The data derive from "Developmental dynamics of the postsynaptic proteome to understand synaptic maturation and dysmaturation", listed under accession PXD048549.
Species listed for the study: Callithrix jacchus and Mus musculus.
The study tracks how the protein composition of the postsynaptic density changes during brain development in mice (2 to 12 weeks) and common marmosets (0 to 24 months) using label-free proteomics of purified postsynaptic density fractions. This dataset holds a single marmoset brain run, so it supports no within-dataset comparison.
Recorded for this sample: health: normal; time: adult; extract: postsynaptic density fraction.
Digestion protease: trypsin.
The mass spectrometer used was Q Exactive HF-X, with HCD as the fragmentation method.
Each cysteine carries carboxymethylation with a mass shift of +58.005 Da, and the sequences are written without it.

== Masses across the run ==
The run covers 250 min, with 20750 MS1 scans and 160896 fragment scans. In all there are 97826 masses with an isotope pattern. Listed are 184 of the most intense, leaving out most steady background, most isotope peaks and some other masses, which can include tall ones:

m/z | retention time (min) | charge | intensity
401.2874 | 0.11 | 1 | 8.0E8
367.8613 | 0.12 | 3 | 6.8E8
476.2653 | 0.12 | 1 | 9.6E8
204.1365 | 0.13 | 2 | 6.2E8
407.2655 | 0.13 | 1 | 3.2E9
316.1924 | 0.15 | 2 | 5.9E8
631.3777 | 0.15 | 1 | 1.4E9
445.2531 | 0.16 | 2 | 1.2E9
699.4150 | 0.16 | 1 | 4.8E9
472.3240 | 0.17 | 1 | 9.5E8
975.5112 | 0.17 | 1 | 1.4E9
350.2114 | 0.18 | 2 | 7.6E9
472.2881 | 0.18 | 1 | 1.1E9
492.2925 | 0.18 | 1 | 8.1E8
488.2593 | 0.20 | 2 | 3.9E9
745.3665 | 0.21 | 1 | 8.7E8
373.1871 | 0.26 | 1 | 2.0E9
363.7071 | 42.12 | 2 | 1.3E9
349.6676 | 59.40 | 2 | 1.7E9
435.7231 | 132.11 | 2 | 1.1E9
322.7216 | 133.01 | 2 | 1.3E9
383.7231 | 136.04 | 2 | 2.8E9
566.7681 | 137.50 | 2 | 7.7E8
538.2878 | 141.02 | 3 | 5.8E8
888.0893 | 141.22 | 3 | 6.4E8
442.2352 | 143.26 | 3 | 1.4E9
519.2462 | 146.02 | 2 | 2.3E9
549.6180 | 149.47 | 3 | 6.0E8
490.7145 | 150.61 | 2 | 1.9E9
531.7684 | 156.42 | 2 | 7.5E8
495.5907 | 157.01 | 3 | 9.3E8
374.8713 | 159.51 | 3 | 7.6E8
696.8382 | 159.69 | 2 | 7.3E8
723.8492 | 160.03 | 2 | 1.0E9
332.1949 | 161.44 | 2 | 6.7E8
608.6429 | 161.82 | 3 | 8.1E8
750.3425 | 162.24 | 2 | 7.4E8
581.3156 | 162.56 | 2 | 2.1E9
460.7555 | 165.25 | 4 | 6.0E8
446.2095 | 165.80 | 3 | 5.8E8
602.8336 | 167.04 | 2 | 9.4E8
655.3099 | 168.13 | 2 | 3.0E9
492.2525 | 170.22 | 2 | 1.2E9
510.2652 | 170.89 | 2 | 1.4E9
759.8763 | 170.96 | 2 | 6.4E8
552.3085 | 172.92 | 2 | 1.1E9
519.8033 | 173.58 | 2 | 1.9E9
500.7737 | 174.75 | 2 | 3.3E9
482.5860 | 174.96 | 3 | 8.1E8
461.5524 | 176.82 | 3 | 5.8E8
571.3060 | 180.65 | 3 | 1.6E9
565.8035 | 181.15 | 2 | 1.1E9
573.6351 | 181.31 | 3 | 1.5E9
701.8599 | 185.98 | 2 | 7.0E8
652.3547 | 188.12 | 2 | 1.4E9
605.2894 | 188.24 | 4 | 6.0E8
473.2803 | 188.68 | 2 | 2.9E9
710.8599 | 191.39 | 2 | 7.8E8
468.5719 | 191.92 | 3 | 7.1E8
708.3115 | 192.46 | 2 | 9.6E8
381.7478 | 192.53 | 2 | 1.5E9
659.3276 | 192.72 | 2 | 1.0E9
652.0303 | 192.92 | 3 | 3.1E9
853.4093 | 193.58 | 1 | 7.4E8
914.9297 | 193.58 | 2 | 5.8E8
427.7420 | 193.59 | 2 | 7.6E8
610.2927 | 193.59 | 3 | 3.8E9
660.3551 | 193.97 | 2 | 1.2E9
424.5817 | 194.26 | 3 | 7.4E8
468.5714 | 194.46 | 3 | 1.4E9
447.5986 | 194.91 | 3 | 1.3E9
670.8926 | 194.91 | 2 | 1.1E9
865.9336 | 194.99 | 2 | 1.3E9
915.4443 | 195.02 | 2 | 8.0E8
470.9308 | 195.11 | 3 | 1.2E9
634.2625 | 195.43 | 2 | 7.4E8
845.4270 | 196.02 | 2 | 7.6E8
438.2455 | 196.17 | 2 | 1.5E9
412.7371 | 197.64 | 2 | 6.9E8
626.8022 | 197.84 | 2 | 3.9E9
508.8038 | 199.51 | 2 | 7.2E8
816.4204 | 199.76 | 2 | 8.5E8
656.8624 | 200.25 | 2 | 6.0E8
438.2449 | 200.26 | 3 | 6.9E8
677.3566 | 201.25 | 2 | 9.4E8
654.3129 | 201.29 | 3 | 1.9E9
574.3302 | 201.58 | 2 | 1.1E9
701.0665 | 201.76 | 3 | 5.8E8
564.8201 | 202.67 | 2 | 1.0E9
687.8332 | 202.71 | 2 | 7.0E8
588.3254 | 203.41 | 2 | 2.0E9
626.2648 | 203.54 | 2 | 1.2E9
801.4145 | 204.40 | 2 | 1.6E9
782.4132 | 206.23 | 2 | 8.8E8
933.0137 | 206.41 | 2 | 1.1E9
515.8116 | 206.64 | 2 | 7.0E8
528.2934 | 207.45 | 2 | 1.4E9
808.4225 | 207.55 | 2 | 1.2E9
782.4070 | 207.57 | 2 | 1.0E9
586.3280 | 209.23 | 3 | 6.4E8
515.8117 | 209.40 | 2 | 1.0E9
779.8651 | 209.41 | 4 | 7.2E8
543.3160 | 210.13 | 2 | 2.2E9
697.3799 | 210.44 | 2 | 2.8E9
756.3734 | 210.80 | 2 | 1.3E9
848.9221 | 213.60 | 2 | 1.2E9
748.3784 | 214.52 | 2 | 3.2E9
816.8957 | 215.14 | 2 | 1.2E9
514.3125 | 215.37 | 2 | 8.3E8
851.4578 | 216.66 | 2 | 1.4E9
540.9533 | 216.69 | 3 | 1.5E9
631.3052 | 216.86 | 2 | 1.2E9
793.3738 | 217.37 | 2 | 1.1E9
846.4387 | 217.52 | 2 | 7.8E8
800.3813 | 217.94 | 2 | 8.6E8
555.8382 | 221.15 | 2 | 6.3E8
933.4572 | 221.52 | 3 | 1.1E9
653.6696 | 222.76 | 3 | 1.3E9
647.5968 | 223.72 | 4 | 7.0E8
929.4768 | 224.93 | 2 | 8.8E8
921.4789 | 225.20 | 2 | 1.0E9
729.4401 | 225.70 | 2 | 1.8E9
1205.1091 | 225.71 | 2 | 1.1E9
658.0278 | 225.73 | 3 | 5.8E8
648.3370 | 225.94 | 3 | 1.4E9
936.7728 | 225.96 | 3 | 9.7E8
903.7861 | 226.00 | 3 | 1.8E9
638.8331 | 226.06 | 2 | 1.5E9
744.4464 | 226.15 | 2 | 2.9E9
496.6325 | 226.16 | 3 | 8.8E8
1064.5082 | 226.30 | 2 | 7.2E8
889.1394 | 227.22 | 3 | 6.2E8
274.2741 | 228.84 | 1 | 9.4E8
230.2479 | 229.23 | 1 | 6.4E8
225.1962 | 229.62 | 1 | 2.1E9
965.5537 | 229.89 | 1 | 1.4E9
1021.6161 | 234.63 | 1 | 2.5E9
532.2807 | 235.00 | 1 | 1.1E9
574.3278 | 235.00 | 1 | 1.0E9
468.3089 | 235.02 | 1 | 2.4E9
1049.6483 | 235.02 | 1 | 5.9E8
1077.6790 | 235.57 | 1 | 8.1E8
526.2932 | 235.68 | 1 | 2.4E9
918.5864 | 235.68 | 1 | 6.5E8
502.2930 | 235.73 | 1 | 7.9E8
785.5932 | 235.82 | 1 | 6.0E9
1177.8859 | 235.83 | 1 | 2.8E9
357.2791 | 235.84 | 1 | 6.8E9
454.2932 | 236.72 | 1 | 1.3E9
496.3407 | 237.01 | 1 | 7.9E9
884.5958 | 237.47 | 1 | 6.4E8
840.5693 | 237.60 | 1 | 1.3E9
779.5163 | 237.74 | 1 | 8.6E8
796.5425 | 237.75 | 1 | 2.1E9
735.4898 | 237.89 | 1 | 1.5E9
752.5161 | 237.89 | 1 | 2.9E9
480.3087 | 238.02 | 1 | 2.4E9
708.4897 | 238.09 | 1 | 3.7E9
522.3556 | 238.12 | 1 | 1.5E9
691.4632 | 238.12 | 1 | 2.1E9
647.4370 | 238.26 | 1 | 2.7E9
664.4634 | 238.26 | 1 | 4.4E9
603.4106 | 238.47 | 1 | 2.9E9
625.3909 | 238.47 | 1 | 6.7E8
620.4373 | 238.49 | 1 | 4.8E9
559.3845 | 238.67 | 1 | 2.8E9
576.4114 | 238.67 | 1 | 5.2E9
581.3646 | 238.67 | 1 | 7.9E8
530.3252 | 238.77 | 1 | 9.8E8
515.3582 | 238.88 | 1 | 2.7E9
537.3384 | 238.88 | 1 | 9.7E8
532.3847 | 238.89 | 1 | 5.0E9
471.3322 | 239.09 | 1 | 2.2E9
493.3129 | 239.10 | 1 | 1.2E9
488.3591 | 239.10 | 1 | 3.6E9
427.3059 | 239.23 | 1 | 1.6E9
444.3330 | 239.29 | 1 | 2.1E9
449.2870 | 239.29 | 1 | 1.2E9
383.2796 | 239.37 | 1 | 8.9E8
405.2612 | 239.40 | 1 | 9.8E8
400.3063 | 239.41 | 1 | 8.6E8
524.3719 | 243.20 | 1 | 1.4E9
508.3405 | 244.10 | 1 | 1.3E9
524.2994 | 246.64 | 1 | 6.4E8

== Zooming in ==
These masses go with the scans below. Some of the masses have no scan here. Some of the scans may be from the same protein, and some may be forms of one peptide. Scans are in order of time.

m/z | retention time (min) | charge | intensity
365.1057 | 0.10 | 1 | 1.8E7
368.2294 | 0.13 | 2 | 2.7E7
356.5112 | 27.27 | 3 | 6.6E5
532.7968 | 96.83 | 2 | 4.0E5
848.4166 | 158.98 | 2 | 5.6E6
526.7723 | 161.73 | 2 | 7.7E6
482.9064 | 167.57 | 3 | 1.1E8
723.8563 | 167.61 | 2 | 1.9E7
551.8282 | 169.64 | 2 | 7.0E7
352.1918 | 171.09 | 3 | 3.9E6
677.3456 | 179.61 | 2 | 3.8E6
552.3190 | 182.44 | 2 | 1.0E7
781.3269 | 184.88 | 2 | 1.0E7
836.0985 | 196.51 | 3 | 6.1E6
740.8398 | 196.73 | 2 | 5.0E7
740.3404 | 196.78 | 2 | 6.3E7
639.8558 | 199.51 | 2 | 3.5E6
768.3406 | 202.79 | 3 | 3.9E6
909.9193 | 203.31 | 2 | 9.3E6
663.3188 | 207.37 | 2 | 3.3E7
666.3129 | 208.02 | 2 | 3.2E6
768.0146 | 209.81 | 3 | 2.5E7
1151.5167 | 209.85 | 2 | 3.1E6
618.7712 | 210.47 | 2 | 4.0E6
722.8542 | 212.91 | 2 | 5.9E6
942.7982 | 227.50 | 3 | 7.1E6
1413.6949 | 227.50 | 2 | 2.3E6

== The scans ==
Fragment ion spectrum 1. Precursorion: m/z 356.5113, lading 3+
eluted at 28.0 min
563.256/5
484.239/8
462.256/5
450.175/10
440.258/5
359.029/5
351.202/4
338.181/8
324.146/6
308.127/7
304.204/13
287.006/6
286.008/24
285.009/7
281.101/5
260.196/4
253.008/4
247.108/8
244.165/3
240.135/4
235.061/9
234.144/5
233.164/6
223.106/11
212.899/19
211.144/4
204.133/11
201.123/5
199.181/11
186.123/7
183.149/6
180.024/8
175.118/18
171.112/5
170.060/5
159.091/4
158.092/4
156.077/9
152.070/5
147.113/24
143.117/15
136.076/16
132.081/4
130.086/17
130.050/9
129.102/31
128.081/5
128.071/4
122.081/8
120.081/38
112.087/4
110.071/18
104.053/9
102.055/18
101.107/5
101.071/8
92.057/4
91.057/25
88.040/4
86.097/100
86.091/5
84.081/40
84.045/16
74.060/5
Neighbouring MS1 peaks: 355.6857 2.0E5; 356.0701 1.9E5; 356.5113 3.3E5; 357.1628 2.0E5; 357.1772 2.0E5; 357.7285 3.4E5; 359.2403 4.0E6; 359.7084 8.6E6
Candidate peptides: {"KQEMEAFGK": 0.85}
Source protein: Spectrin beta chain (SPTBN2, U3BXF1)
Identified fragments: 74.060 is y1++, 84.045 is immonium E-H2O, 84.081 is immonium K-NH3, 101.071 is immonium Q, 101.107 is a1+, 102.055 is immonium E, 104.053 is immonium M, 120.081 is b2-H2O++, 129.102 is y1-H2O+, 130.086 is y1-NH3+, 147.113 is y1+, 186.123 is y2-H2O+, 204.133 is y2+, 240.135 is b2-NH3+, 351.202 is y3+

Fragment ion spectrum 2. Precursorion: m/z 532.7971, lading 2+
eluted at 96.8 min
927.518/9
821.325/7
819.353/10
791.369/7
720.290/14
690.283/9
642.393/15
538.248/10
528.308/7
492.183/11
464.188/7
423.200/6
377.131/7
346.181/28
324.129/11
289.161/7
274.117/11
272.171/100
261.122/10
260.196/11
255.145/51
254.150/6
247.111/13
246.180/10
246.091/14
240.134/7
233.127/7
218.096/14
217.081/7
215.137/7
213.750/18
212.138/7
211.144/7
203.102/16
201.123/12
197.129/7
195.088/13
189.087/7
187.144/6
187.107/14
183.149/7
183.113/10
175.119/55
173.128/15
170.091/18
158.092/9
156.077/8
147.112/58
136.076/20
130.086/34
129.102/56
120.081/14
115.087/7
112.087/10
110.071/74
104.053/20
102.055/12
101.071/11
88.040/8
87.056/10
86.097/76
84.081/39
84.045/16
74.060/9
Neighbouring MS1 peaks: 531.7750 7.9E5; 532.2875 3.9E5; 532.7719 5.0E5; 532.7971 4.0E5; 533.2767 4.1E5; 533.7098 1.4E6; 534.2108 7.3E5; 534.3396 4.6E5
Candidate peptides: {"HGEVPVSLAR": 0.60}
Source protein: Spectrin beta chain (SPTBN2, U3BXF1), if the peptide is right
Identified fragments: 84.045 is immonium E-H2O, 86.097 is immonium L/I, 102.055 is immonium E, 110.071 is immonium H, 112.087 is immonium R-NH3, 158.092 is y1-NH3+, 175.119 is y1+, 195.088 is b2+, 324.129 is b3+, 423.200 is b4+, 528.308 is y5-NH3+, 642.393 is y6+, 927.518 is y9+

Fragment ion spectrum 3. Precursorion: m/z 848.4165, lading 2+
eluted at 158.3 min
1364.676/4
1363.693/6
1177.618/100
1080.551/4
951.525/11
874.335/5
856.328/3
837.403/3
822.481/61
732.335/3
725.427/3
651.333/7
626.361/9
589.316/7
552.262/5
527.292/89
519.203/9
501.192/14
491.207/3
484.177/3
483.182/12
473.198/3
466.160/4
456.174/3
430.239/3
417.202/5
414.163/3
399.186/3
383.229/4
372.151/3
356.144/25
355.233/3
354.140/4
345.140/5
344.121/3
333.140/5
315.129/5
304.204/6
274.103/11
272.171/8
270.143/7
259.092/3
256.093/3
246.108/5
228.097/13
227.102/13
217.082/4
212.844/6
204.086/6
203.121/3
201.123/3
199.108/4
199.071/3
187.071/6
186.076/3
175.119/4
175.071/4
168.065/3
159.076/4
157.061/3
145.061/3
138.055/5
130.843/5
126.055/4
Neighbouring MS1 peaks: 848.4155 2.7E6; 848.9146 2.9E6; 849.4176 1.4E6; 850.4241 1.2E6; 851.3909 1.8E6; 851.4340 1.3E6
Candidate peptides: {"SSASGEPEEPVVPSAPR": 0.99}
Source protein: Spectrin beta chain (SPTBN2, U3BXF1)
Identified fragments: 145.061 is int. SG, 157.061 is b2-H2O+, 159.076 is int. SA, 175.071 is b2+, 175.119 is y1+, 187.071 is int. GE, 199.108 is int. EP-CO, 227.102 is int. EP, 228.097 is b3-H2O+, 246.108 is b3+, 256.093 is int. SGE-H2O, 259.092 is int. EE, 272.171 is y2+, 274.103 is int. SGE, 315.129 is b4-H2O+, 333.140 is b4+, 345.140 is int. ASGE, 356.144 is int. EPE, 372.151 is b5-H2O+, 383.229 is int. VVPS, 430.239 is y4+, 491.207 is a6+, 501.192 is b6-H2O+, 519.203 is b6+, 527.292 is y5+, 552.262 is int. PEEPV, 589.316 is y11++, 626.361 is y6+, 651.333 is int. PEEPVV, 725.427 is y7+, 822.481 is y8+, 856.328 is b9-H2O+, 874.335 is b9+, 951.525 is y9+, 1177.618 is y11+, 1363.693 is y13+

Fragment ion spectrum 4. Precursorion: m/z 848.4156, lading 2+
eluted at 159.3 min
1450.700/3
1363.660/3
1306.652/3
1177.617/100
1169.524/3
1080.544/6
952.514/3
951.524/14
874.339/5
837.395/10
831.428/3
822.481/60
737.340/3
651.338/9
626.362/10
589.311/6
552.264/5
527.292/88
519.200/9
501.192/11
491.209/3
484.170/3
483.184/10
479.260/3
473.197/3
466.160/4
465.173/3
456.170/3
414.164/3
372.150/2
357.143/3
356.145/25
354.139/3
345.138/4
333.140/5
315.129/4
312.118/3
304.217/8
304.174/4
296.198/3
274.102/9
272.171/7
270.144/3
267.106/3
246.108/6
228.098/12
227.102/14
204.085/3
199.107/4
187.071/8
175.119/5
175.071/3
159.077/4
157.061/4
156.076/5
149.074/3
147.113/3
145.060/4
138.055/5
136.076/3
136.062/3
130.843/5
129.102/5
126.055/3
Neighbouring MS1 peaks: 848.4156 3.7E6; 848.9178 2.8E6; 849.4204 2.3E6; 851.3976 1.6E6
Same precursor as scan 3. Shared peaks include that scan's y1+, y2+, y5+, y6+, y8+, y9+, y11+ and y11++.
Candidate peptides: {"SSASGEPEEPVVPSAPR": 0.99}
Source protein: Spectrin beta chain (SPTBN2, U3BXF1)
Identified fragments: 145.060 is int. SG, 157.061 is b2-H2O+, 159.077 is int. SA, 175.071 is b2+, 175.119 is y1+, 187.071 is int. GE, 199.107 is int. EP-CO, 227.102 is int. EP, 228.098 is b3-H2O+, 246.108 is b3+, 272.171 is y2+, 274.102 is int. SGE, 296.198 is int. PVV, 315.129 is b4-H2O+, 333.140 is b4+, 345.138 is int. ASGE, 356.145 is int. EPE, 372.150 is b5-H2O+, 491.209 is a6+, 501.192 is b6-H2O+, 519.200 is b6+, 527.292 is y5+, 552.264 is int. PEEPV, 589.311 is y11++, 626.362 is y6+, 651.338 is int. PEEPVV, 822.481 is y8+, 874.339 is b9+, 951.524 is y9+, 1169.524 is b12+, 1177.617 is y11+, 1306.652 is y12+, 1450.700 is y14+

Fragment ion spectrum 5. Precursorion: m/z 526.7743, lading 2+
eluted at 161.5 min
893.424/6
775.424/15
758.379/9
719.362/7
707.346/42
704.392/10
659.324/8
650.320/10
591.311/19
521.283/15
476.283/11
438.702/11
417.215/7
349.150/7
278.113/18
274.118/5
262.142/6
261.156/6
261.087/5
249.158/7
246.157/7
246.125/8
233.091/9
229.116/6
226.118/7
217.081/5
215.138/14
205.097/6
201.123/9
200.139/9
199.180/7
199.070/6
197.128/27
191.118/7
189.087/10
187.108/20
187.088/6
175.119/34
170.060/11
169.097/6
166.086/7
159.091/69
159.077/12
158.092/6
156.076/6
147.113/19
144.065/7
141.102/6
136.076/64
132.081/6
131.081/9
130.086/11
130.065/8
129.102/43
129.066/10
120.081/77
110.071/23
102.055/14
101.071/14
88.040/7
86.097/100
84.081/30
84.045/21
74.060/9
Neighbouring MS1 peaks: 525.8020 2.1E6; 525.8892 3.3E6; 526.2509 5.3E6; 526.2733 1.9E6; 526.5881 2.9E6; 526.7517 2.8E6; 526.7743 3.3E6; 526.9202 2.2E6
Candidate peptides: {"YNAIDSLTR": 0.99}
Source protein: Guanine nucleotide-binding protein G(z) subunit alpha (GNAZ, F7I574)
Identified fragments: 74.060 is immonium T, 86.097 is immonium L/I, 88.040 is immonium D, 136.076 is immonium Y, 158.092 is y1-NH3+, 175.119 is y1+, 261.087 is b2-NH3+, 278.113 is b2+, 349.150 is b3+, 476.283 is y4+, 591.311 is y5+, 704.392 is y6+, 775.424 is y7+

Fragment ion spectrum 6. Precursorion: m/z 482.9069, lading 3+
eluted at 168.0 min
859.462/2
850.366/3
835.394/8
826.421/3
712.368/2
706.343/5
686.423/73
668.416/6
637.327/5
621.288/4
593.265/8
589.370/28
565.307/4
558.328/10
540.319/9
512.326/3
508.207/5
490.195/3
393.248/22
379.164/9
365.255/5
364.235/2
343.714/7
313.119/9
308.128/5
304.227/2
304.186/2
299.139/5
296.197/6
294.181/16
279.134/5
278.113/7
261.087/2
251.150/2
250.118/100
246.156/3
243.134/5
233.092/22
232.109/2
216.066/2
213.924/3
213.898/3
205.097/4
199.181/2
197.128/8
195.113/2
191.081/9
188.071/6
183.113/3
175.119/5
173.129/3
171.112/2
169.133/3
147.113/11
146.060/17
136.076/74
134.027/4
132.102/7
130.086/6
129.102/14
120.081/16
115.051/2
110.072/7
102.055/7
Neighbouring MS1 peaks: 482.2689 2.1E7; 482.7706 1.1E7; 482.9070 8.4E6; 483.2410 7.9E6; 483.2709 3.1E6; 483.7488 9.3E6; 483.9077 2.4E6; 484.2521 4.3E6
Candidate peptides: {"IIHSGGFNLEACK": 0.90}
Source protein: Guanine nucleotide-binding protein G(z) subunit alpha (GNAZ, F7I574)
Identified fragments: 102.055 is immonium E, 110.072 is immonium H, 120.081 is immonium F, 129.102 is y1-H2O+, 130.086 is y1-NH3+, 147.113 is y1+, 199.181 is a2+, 308.128 is y2+, 364.235 is b3+, 379.164 is y3+, 490.195 is y4-H2O+, 508.207 is y4+, 565.307 is b6+, 621.288 is y5+, 826.421 is b8+

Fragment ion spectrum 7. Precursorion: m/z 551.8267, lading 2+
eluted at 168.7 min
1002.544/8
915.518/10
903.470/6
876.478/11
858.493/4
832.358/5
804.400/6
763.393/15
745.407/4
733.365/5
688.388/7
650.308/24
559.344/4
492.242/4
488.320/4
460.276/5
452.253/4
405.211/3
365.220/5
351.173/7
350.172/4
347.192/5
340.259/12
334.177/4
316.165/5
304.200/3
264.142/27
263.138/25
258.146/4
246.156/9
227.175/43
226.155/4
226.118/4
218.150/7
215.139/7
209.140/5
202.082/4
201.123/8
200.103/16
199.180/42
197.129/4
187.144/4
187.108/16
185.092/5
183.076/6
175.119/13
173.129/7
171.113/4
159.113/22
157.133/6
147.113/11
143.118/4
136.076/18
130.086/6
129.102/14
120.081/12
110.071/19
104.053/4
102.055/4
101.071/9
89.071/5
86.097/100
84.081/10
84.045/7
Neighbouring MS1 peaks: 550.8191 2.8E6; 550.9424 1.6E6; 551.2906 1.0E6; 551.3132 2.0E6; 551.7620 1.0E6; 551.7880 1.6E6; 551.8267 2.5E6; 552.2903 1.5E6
Candidate peptides: {"LLLLGTSNSGK": 0.99}
Source protein: Guanine nucleotide-binding protein G(z) subunit alpha (GNAZ, F7I574)
Identified fragments: 84.081 is immonium K-NH3, 86.097 is immonium L/I, 129.102 is y1-H2O+, 130.086 is y1-NH3+, 143.118 is int. LG-CO, 147.113 is y1+, 171.113 is int. LG, 187.108 is y2-NH3+, 199.180 is a2+, 202.082 is int. SN, 227.175 is b2+, 340.259 is b3+, 405.211 is y4+, 492.242 is y5+, 650.308 is y7+, 763.393 is y8+, 876.478 is y9+

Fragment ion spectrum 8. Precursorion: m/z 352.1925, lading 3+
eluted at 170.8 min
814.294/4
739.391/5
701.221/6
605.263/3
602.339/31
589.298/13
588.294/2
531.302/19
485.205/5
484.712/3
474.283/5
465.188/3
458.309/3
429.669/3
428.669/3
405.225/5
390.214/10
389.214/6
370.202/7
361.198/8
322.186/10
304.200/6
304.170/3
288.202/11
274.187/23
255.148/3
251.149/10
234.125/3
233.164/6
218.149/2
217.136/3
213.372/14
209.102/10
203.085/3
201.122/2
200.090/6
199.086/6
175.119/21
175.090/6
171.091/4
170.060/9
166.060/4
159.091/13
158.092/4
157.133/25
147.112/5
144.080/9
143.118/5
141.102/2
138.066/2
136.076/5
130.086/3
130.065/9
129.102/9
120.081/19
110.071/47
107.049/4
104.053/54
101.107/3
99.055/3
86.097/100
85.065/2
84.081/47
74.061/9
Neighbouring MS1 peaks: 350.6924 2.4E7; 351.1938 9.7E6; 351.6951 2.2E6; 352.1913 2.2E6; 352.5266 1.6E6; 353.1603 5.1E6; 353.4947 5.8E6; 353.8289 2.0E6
Candidate peptides: {"MALHAGLWR": 0.99}
Source protein: Voltage-dependent calcium channel gamma-7 subunit (Cacng7, P62956, Mus musculus)
Identified fragments: 86.097 is immonium L/I, 104.053 is immonium M, 110.071 is immonium H, 158.092 is y1-NH3+, 159.091 is immonium W, 175.090 is a2+, 175.119 is y1+, 203.085 is b2+, 209.102 is int. HA, 251.149 is int. LH, 322.186 is int. ALH, 361.198 is y2+, 370.202 is y6++, 474.283 is y3+, 531.302 is y4+, 602.339 is y5+, 739.391 is y6+

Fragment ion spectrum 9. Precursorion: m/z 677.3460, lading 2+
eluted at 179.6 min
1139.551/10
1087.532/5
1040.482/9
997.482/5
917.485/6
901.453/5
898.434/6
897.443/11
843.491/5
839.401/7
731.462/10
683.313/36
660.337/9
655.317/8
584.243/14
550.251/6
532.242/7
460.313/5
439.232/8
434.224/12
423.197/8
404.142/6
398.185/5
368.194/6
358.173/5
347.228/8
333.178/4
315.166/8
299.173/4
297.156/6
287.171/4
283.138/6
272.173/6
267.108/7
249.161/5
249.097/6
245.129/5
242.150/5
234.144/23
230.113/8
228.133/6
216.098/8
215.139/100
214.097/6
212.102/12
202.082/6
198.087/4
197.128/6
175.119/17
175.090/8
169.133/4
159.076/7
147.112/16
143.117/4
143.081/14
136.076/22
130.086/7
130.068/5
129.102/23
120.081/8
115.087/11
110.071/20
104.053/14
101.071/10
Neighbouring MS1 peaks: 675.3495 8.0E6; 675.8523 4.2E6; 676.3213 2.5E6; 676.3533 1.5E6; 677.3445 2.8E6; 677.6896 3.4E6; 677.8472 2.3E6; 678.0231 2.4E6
Candidate peptides: {"AASAGVPYHGEVPV": 0.75}
Source protein: Spectrin beta chain (SPTBN2, U3BXF1), if the peptide is right
Identified fragments: 110.071 is immonium H, 115.087 is a2+, 136.076 is immonium Y, 143.081 is b2+, 197.128 is y2-H2O+, 198.087 is int. SAG-H2O, 212.102 is b3-H2O+, 215.139 is y2+, 216.098 is int. SAG, 228.133 is int. AGV, 230.113 is b3+, 283.138 is b4-H2O+, 315.166 is int. SAGV, 358.173 is b5+, 398.185 is int. PYH, 423.197 is int. HGEV, 439.232 is b6-H2O+, 584.243 is int. PYHGE, 683.313 is int. PYHGEV, 897.443 is y8+, 1040.482 is b11+, 1139.551 is b12+

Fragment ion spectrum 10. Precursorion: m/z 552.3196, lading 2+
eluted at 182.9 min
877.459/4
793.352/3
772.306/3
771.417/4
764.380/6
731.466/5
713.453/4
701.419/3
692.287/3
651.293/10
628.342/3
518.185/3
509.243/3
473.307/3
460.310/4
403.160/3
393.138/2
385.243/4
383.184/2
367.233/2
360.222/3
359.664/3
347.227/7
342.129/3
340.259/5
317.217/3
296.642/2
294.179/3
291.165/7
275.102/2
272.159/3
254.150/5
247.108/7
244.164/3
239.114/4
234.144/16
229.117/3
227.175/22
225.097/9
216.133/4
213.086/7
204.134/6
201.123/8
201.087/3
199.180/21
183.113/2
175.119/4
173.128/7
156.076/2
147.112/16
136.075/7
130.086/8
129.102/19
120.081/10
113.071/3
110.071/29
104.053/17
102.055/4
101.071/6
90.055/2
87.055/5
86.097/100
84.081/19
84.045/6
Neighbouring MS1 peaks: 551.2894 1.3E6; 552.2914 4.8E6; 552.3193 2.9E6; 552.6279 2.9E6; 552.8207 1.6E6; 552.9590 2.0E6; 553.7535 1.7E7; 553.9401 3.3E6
Against scan 7, this peptide measures about 0.99 Da heavier. Recurring here: that scan's b2+, b3+ and y1+. Shifted by that mass: that scan's y7+ to 651.293, y8+ to 764.380, y9+ to 877.459.
Candidate peptides: {"LLLLGTSN[Deamidated]SGK": 0.90}
Source protein: Guanine nucleotide-binding protein G(z) subunit alpha (GNAZ, F7I574)
Identified fragments: 84.081 is immonium K-NH3, 86.097 is immonium L/I, 129.102 is y1-H2O+, 130.086 is y1-NH3+, 147.112 is y1+, 199.180 is a2+, 204.134 is y2+, 227.175 is b2+, 254.150 is int. LGT-H2O, 272.159 is int. LGT, 291.165 is y3+, 340.259 is b3+, 385.243 is int. LLGT, 651.293 is y7+, 764.380 is y8+, 877.459 is y9+

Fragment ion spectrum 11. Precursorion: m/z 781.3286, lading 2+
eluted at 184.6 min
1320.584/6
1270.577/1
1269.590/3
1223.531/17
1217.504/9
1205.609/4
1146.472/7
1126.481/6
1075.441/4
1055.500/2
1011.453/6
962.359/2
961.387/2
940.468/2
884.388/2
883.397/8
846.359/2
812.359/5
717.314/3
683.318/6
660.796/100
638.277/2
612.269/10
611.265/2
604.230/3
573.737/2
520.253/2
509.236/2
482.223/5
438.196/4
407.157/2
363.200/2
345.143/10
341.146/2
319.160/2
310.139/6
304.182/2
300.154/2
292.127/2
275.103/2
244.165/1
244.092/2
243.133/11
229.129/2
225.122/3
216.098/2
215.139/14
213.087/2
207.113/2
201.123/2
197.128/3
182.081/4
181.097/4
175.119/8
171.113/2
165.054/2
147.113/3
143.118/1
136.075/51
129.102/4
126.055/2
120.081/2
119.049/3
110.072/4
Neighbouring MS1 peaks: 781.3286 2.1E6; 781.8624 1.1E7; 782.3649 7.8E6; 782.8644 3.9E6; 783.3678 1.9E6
Candidate peptides: {"SSEYHLEDNAAYY": 0.95}
Source protein: Guanine nucleotide-binding protein G(z) subunit alpha (GNAZ, F7I574)
Identified fragments: 110.072 is immonium H, 136.075 is immonium Y, 182.081 is y1+, 345.143 is y2+, 573.737 is b10++, 604.230 is b5+, 717.314 is b6+, 846.359 is b7+, 961.387 is b8+, 1075.441 is b9+, 1146.472 is b10+, 1217.504 is b11+

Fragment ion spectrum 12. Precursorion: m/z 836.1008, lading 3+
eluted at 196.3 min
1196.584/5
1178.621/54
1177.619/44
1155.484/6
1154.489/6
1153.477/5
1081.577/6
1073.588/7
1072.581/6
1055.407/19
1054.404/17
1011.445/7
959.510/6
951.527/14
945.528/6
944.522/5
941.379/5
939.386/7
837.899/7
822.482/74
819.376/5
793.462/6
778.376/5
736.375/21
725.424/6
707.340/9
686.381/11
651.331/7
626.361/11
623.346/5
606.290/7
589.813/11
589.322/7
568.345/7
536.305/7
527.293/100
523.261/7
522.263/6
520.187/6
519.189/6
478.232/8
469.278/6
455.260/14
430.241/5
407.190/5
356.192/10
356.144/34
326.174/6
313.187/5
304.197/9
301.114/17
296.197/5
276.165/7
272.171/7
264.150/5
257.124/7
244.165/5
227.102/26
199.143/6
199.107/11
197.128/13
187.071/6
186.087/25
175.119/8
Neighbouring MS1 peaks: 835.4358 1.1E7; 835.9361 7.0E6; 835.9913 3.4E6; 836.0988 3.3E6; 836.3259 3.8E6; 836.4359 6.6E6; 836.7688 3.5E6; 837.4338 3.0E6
Compared with scan 3, the neutral mass is about 810.46 Da heavier. The peaks in common include that scan's y2+, y4+, y5+, y6+, y7+, y8+, y9+ and y11+.
Candidate peptides: {"VVNAAIATASSASGEPEEPVVPSAPR": 0.99}
Source protein: Spectrin beta chain (SPTBN2, U3BXF1)
Identified fragments: 175.119 is y1+, 199.143 is b2+, 257.124 is int. NAA, 264.150 is y5++, 272.171 is y2+, 296.197 is int. PVV, 313.187 is b3+, 356.144 is int. EPE, 356.192 is int. VNAA, 430.241 is y4+, 455.260 is b5+, 527.293 is y5+, 568.345 is b6+, 626.361 is y6+, 651.331 is int. PEEPVV, 725.424 is y7+, 793.462 is b9-H2O+, 822.482 is y8+, 951.527 is y9+, 1177.619 is y11+, 1178.621 is y11+ 13C
Likely interfering peptide: NADMSEDM[Oxidation]QQDAVDCATQAMEK (3+), giving 186.087 is b2+, 301.114 is b3+, 478.232 is y4+, 519.189 is b5+, 606.290 is y5+, 707.340 is y6+, 778.376 is y7+, 939.386 is y8+, 1153.477 is y10+

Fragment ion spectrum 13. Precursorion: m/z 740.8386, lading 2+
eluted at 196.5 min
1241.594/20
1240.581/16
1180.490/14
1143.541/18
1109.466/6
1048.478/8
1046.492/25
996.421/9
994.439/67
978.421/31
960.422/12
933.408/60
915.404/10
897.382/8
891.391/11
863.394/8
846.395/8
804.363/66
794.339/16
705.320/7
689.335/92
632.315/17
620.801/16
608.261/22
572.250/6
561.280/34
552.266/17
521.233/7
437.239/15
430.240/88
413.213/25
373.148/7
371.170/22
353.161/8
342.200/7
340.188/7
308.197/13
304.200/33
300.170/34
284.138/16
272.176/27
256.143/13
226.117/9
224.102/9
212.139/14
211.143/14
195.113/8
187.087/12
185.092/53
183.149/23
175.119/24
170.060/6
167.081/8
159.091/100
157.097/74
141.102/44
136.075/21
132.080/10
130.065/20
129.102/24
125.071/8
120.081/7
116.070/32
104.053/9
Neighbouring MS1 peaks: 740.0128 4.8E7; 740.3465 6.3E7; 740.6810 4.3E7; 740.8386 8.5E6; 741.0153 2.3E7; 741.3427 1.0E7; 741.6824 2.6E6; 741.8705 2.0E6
Candidate peptides: {"LWADPGAQACFSR with an M+1 precursor": 0.80}
Source protein: Guanine nucleotide-binding protein G(z) subunit alpha (GNAZ, F7I574), if the peptide is right
Identified fragments: 120.081 is immonium F, 159.091 is immonium W, 175.119 is y1+, 272.176 is a2+, 300.170 is b2+, 897.382 is y8+, 994.439 is y9+, 1109.466 is y10+

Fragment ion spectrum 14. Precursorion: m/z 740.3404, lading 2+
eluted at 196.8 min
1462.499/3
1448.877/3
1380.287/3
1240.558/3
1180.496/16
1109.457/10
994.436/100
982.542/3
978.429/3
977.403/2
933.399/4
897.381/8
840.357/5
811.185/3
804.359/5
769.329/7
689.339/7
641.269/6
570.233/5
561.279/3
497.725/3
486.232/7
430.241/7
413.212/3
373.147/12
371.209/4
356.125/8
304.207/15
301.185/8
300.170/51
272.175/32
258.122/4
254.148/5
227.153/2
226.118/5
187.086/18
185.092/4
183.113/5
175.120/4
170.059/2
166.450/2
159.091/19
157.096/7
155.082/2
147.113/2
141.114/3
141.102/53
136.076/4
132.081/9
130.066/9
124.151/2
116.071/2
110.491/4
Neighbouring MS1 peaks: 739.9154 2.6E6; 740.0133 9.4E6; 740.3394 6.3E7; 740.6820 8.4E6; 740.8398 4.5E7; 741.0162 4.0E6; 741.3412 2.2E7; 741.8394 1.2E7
Candidate peptides: {"LWADPGAQACFSR": 0.98}
Source protein: Guanine nucleotide-binding protein G(z) subunit alpha (GNAZ, F7I574)
Identified fragments: 155.082 is int. PG, 159.091 is immonium W, 175.120 is y1+, 226.118 is int. PGA, 258.122 is int. WA, 272.175 is a2+, 300.170 is b2+, 371.209 is b3+, 373.147 is int. WAD, 486.232 is b4+, 497.725 is y9++, 570.233 is y4+, 641.269 is y5+, 769.329 is y6+, 840.357 is y7+, 897.381 is y8+, 977.403 is y9-NH3+, 994.436 is y9+, 1109.457 is y10+, 1180.496 is y11+

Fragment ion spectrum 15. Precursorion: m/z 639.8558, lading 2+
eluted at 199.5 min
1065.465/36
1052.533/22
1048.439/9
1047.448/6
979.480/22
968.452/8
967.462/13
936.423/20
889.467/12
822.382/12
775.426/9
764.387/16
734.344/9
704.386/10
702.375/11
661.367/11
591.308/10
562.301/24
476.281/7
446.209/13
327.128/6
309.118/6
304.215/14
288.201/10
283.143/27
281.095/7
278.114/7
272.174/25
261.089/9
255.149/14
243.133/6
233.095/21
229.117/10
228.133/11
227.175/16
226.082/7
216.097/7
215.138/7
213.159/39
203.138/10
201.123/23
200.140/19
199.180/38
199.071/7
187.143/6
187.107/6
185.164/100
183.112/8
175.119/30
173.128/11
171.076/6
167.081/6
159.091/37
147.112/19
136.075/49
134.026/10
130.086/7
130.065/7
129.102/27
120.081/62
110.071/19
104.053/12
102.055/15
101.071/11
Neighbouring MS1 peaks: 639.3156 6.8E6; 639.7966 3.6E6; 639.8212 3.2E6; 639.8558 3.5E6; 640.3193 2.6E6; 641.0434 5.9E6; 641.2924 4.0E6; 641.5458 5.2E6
Relative to scan 5, this peptide measures about 226.16 Da heavier. Shared peaks include scan 5's y1+, y4+, y5+, y6+ and y7+.
Candidate peptides: {"IIYNAIDSLTR": 0.95}
Source protein: Guanine nucleotide-binding protein G(z) subunit alpha (GNAZ, F7I574)
Identified fragments: 136.075 is immonium Y, 175.119 is y1+, 199.180 is a2+, 227.175 is b2+, 476.281 is y4+, 591.308 is y5+, 704.386 is y6+, 775.426 is y7+, 889.467 is y8+, 1052.533 is y9+

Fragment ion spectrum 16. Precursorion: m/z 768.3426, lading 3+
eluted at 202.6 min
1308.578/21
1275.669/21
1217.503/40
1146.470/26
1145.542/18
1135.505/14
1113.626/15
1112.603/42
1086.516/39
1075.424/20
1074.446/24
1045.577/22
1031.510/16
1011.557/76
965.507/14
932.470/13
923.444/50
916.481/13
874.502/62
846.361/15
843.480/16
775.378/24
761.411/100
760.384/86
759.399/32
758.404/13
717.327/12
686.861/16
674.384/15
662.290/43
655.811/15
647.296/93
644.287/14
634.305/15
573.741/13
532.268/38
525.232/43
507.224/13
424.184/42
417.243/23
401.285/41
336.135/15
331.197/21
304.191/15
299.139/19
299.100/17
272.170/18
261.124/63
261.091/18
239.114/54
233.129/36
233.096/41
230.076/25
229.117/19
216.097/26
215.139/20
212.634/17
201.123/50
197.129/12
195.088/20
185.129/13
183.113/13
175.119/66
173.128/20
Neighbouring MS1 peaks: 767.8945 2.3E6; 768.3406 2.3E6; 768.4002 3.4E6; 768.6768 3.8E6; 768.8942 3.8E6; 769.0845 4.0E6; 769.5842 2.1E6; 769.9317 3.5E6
Relative to scan 11, the neutral mass is about 741.36 Da heavier. Shared peaks include scan 11's b6+, b7+, b9+, b10+, b10++ and b11+. Moved by the same mass: that scan's y1+ to 923.444 (y7+ here), y2+ to 1086.516 (y8+ here).
Candidate peptides: {"SSEYHLEDNAAYYLN[Deamidated]DLER": 0.99}
Source protein: Guanine nucleotide-binding protein G(z) subunit alpha (GNAZ, F7I574)
Identified fragments: 175.119 is y1+, 417.243 is y3+, 532.268 is y4+, 573.741 is b10++, 647.296 is y5+, 717.327 is b6+, 760.384 is y6+, 846.361 is b7+, 923.444 is y7+, 1075.424 is b9+, 1086.516 is y8+, 1146.470 is b10+, 1217.503 is b11+

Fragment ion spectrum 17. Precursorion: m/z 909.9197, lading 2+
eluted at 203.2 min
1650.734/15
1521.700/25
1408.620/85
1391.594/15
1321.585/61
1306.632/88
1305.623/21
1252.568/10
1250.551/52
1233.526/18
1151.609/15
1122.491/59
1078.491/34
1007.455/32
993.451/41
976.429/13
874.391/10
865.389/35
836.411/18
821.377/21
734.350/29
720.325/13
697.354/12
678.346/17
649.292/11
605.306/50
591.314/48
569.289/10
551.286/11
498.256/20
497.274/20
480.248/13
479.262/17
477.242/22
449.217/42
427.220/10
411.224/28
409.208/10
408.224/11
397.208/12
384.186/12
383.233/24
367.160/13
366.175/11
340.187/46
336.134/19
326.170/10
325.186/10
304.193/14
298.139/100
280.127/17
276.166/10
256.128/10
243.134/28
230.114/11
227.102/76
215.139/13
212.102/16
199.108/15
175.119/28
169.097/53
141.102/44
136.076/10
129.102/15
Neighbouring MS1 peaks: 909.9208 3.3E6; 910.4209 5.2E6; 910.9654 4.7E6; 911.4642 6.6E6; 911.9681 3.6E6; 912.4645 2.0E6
Candidate peptides: {"APELSAQEQMEGVLCR": 0.99}
Source protein: Spectrin beta chain (SPTBN2, U3BXF1)
Identified fragments: 141.102 is a2+, 169.097 is b2+, 175.119 is y1+, 199.108 is int. PE-CO, 215.139 is int. EL-CO, 227.102 is int. PE, 243.134 is int. EL, 280.127 is b3-H2O+, 298.139 is b3+, 336.134 is y2+, 340.187 is int. PEL, 411.224 is b4+, 427.220 is int. PELS, 449.217 is y3+, 480.248 is b5-H2O+, 498.256 is b5+, 551.286 is b6-H2O+, 569.289 is b6+, 605.306 is y5+, 697.354 is b7+, 734.350 is y6+, 865.389 is y7+, 976.429 is y8-NH3+, 993.451 is y8+, 1122.491 is y9+, 1233.526 is y10-NH3+, 1250.551 is y10+, 1321.585 is y11+, 1391.594 is y12-NH3+, 1408.620 is y12+, 1521.700 is y13+, 1650.734 is y14+

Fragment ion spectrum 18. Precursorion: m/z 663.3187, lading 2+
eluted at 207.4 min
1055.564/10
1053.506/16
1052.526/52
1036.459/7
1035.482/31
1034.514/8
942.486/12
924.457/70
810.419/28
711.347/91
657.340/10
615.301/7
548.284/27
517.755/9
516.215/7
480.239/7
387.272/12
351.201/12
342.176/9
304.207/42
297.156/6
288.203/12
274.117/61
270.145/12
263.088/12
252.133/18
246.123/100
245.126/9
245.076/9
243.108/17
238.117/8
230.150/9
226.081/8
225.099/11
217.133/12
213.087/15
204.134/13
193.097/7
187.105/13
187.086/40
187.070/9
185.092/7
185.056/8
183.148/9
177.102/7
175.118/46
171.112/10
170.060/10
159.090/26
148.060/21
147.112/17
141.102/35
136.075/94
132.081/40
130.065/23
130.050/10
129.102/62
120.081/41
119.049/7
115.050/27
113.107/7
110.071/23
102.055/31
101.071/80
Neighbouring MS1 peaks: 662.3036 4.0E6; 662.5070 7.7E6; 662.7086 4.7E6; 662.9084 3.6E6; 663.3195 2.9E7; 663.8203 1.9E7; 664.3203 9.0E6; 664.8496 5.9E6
Candidate peptides: {"SWQNVYCVLR": 0.99}
Source protein: Spectrin beta chain (SPTBN2, U3BXF1)
Identified fragments: 101.071 is immonium Q, 136.075 is immonium Y, 159.090 is immonium W, 175.118 is y1+, 243.108 is int. QN, 246.123 is a2+, 274.117 is b2+, 288.203 is y2+, 342.176 is int. QNV, 387.272 is y3+, 516.215 is b4+, 548.284 is y4+, 711.347 is y5+, 810.419 is y6+, 924.457 is y7+, 1035.482 is y8-NH3+, 1052.526 is y8+

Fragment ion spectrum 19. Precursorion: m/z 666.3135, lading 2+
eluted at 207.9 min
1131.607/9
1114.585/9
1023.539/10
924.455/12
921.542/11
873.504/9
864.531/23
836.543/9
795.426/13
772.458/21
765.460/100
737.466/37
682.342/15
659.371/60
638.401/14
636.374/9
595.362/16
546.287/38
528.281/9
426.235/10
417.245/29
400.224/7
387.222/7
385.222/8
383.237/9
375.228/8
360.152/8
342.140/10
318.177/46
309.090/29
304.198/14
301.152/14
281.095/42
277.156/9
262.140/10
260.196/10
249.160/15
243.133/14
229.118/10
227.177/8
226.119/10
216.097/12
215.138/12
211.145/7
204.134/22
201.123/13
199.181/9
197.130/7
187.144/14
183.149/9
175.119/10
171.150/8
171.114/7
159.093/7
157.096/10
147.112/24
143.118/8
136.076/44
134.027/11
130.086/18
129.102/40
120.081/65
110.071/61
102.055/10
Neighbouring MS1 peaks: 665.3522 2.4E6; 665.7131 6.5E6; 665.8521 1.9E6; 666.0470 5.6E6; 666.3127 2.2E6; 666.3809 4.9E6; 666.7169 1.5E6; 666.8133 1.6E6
Candidate peptides: {"FCVELSGYDLK": 0.95}
Source protein: Guanine nucleotide-binding protein G(z) subunit alpha (GNAZ, F7I574)
Identified fragments: 102.055 is immonium E, 120.081 is immonium F, 129.102 is y1-H2O+, 130.086 is y1-NH3+, 136.076 is immonium Y, 147.112 is y1+, 260.196 is y2+, 281.095 is a2+, 309.090 is b2+, 375.228 is y3+, 682.342 is y6+, 795.426 is y7+, 924.455 is y8+, 1023.539 is y9+

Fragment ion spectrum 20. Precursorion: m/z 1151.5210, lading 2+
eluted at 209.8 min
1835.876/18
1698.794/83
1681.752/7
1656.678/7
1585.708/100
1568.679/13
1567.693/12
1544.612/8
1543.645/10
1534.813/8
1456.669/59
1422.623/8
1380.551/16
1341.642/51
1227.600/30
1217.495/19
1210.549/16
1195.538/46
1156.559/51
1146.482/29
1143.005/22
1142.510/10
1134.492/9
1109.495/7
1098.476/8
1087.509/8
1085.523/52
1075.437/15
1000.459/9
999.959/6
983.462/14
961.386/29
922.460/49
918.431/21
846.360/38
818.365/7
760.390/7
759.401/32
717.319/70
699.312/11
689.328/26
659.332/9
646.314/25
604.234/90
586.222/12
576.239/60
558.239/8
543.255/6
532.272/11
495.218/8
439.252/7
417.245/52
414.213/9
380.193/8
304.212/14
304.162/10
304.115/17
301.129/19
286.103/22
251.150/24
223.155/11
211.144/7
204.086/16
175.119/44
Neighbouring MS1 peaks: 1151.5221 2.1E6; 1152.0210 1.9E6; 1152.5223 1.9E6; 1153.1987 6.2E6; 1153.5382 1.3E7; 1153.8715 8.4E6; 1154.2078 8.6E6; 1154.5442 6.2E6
Relative to scan 16, the neutral mass is about 0.98 Da lighter. Shared peaks include scan 16's b6+, b7+, b9+, b10+, b11+, y1+, y3+ and y4+. Moved by the same mass: that scan's y5+ to 646.314, y6+ to 759.401, y7+ to 922.460, y8+ to 1085.523.
Candidate peptides: {"SSEYHLEDNAAYYLNDLER": 0.99}
Source protein: Guanine nucleotide-binding protein G(z) subunit alpha (GNAZ, F7I574)
Identified fragments: 175.119 is y1+, 223.155 is int. HL-CO, 251.150 is int. HL, 286.103 is b3-H2O+, 301.129 is int. YH, 304.115 is b3+, 304.162 is y2+, 380.193 is int. HLE, 414.213 is int. YHL, 417.245 is y3+, 495.218 is int. HLED, 532.272 is y4+, 543.255 is int. EYHL, 576.239 is a5+, 586.222 is b5-H2O+, 604.234 is b5+, 646.314 is y5+, 689.328 is a6+, 699.312 is b6-H2O+, 717.319 is b6+, 759.401 is y6+, 818.365 is a7+, 846.360 is b7+, 918.431 is y15++, 922.460 is y7+, 961.386 is b8+, 1075.437 is b9+, 1085.523 is y8+, 1142.510 is precursor-H2O++, 1143.005 is precursor-NH3++, 1146.482 is b10+, 1156.559 is y9+, 1217.495 is b11+, 1227.600 is y10+, 1341.642 is y11+, 1380.551 is b12+, 1456.669 is y12+, 1543.645 is b13+, 1567.693 is y13-H2O+, 1568.679 is y13-NH3+, 1585.708 is y13+, 1681.752 is y14-NH3+, 1698.794 is y14+, 1835.876 is y15+

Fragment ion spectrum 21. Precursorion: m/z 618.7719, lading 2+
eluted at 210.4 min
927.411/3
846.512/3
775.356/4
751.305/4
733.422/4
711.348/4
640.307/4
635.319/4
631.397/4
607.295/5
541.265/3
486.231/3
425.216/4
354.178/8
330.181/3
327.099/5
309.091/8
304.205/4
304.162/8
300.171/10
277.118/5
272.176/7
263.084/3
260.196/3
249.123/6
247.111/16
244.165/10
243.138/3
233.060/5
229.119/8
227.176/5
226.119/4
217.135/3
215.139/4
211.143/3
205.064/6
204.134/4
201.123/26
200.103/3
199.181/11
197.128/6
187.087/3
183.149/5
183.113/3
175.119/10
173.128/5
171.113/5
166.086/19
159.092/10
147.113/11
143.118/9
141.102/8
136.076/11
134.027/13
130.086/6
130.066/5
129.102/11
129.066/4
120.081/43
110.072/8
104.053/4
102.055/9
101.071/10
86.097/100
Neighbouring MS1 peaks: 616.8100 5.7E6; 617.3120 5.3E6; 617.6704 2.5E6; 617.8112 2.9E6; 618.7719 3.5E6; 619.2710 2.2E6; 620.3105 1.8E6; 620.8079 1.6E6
Compared with scan 14, this peptide measures about 243.14 Da lighter. The peaks in common include that scan's b2+ and b4+. Moved by the same mass: scan 14's y4+ to 327.099 (y2+ here), y9+ to 751.305 (y7+ here).
Candidate peptides: {"LWADPGAQACF": 0.80}
Source protein: Guanine nucleotide-binding protein G(z) subunit alpha (GNAZ, F7I574), if the peptide is right
Identified fragments: 86.097 is immonium L/I, 101.071 is immonium Q, 120.081 is immonium F, 159.092 is immonium W, 166.086 is y1+, 226.119 is int. PGA, 272.176 is a2+, 300.171 is b2+, 309.091 is y2-H2O+, 327.099 is y2+, 354.178 is int. PGAQ, 425.216 is int. PGAQA, 486.231 is b4+, 640.307 is b6+, 711.348 is b7+, 751.305 is y7+

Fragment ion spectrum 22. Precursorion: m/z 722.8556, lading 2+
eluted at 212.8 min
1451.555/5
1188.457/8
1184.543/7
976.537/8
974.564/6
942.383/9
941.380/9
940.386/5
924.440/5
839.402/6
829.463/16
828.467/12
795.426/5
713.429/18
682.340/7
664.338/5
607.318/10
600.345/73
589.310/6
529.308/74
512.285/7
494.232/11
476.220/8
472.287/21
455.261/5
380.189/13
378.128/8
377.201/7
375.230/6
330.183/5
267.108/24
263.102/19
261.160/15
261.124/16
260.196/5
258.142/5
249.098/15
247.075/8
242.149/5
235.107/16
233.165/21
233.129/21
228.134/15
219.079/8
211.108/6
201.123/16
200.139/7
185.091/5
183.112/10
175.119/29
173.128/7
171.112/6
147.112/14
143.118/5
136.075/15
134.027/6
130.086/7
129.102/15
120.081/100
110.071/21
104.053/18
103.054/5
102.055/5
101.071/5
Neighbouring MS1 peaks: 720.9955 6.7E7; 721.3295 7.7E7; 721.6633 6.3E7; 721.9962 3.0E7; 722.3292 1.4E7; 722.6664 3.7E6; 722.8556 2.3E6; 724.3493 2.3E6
Against scan 19, the neutral mass is about 113.08 Da heavier. Shared peaks include scan 19's y1+, y2+, y6+ and y7+.
Candidate peptides: {"IFCVELSGYDLK": 0.90}
Source protein: Guanine nucleotide-binding protein G(z) subunit alpha (GNAZ, F7I574)
Identified fragments: 102.055 is immonium E, 120.081 is immonium F, 129.102 is y1-H2O+, 130.086 is y1-NH3+, 136.075 is immonium Y, 147.112 is y1+, 233.165 is a2+, 258.142 is int. LSG, 260.196 is y2+, 261.160 is b2+, 682.340 is y6+, 795.426 is y7+, 1184.543 is y10+

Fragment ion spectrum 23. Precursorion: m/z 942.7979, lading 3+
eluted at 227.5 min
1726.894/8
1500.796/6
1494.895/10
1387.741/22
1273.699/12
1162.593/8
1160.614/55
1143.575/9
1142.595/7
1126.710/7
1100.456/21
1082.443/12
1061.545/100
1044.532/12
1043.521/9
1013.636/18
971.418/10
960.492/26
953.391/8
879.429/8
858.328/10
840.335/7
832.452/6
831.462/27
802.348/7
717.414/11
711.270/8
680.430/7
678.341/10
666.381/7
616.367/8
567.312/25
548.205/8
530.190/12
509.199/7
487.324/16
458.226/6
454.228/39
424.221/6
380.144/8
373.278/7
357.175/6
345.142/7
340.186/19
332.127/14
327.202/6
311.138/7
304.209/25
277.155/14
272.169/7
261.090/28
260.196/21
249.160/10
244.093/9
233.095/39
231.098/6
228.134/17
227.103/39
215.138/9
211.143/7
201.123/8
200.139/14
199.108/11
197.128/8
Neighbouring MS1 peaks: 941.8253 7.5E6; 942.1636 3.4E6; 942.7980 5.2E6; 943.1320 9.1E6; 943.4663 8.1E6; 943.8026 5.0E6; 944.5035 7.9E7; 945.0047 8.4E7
Candidate peptides: {"CVASEYFLEPEINLVTENTENILK": 0.99}
Source protein: Voltage-dependent calcium channel gamma-7 subunit (Cacng7, P62956, Mus musculus)
Identified fragments: 199.108 is int. EP-CO, 200.139 is int. IN-CO, 201.123 is int. VT, 227.103 is int. EP, 228.134 is int. IN, 231.098 is int. TE, 233.095 is a2+, 244.093 is int. EN, 260.196 is y2+, 261.090 is b2+, 311.138 is int. YF, 327.202 is int. NLV, 332.127 is b3+, 340.186 is int. LEP, 345.142 is int. TEN, 357.175 is int. EIN, 373.278 is y3+, 380.144 is int. SEY, 424.221 is int. YFL, 454.228 is int. PEIN, 458.226 is int. TENI, 487.324 is y4+, 530.190 is b5-H2O+, 548.205 is b5+, 567.312 is int. PEINL, 616.367 is y5+, 666.381 is int. PEINLV, 711.270 is b6+, 717.414 is y6+, 831.462 is y7+, 858.328 is b7+, 960.492 is y8+, 971.418 is b8+, 1061.545 is y9+, 1082.443 is b9-H2O+, 1100.456 is b9+, 1142.595 is y10-H2O+, 1143.575 is y10-NH3+, 1160.614 is y10+, 1273.699 is y11+, 1387.741 is y12+

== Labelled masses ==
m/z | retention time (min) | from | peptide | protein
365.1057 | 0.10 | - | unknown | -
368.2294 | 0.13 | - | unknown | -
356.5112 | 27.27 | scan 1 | KQEMEAFGK | SPTBN2
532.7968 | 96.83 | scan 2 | HGEVPVSLAR (uncertain) | SPTBN2, if the peptide is right
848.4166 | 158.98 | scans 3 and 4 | SSASGEPEEPVVPSAPR | SPTBN2
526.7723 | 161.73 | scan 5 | YNAIDSLTR | GNAZ
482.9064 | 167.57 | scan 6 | IIHSGGFNLEACK | GNAZ
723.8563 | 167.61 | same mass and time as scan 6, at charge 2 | IIHSGGFNLEACK | GNAZ
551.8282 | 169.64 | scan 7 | LLLLGTSNSGK | GNAZ
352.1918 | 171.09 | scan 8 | MALHAGLWR | Cacng7
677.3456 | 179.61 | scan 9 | AASAGVPYHGEVPV (uncertain) | SPTBN2, if the peptide is right
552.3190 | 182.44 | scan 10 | LLLLGTSN[Deamidated]SGK | GNAZ
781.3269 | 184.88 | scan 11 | SSEYHLEDNAAYY | GNAZ
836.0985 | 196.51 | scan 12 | VVNAAIATASSASGEPEEPVVPSAPR | SPTBN2
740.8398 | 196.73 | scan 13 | LWADPGAQACFSR with an M+1 precursor (uncertain) | GNAZ, if the peptide is right
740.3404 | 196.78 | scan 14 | LWADPGAQACFSR | GNAZ
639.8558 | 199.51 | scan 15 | IIYNAIDSLTR | GNAZ
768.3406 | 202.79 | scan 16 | SSEYHLEDNAAYYLN[Deamidated]DLER | GNAZ
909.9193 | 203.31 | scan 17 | APELSAQEQMEGVLCR | SPTBN2
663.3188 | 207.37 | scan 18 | SWQNVYCVLR | SPTBN2
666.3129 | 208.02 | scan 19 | FCVELSGYDLK | GNAZ
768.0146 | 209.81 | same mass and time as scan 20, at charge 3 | SSEYHLEDNAAYYLNDLER | GNAZ
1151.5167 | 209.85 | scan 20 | SSEYHLEDNAAYYLNDLER | GNAZ
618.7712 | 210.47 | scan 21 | LWADPGAQACF (uncertain) | GNAZ, if the peptide is right
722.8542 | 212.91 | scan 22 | IFCVELSGYDLK | GNAZ
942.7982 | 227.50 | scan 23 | CVASEYFLEPEINLVTENTENILK | Cacng7
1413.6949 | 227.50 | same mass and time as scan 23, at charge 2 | CVASEYFLEPEINLVTENTENILK | Cacng7

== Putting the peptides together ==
- Scans 1, 3, 4, 12, 17 and 18: 5 peptides of Spectrin beta chain (SPTBN2, U3BXF1). These scans cover residues 2216-2240, 2246-2255 and 2326-2351 of its 2394 residues. Scans 2 and 9 may belong here too.
- Scans 5, 6, 7, 10, 11, 14, 15, 16, 19, 20 and 22: 9 peptides of Guanine nucleotide-binding protein G(z) subunit alpha (GNAZ, F7I574). These scans cover residues 36-46, 55-67, 73-83, 131-162 and 223-234 of its 355 residues. Scans 13 and 21 may belong here too.
- Scans 8 and 23: 2 peptides of Voltage-dependent calcium channel gamma-7 subunit (Cacng7, P62956, Mus musculus). These scans cover residues 52-60 and 72-95 of its 275 residues.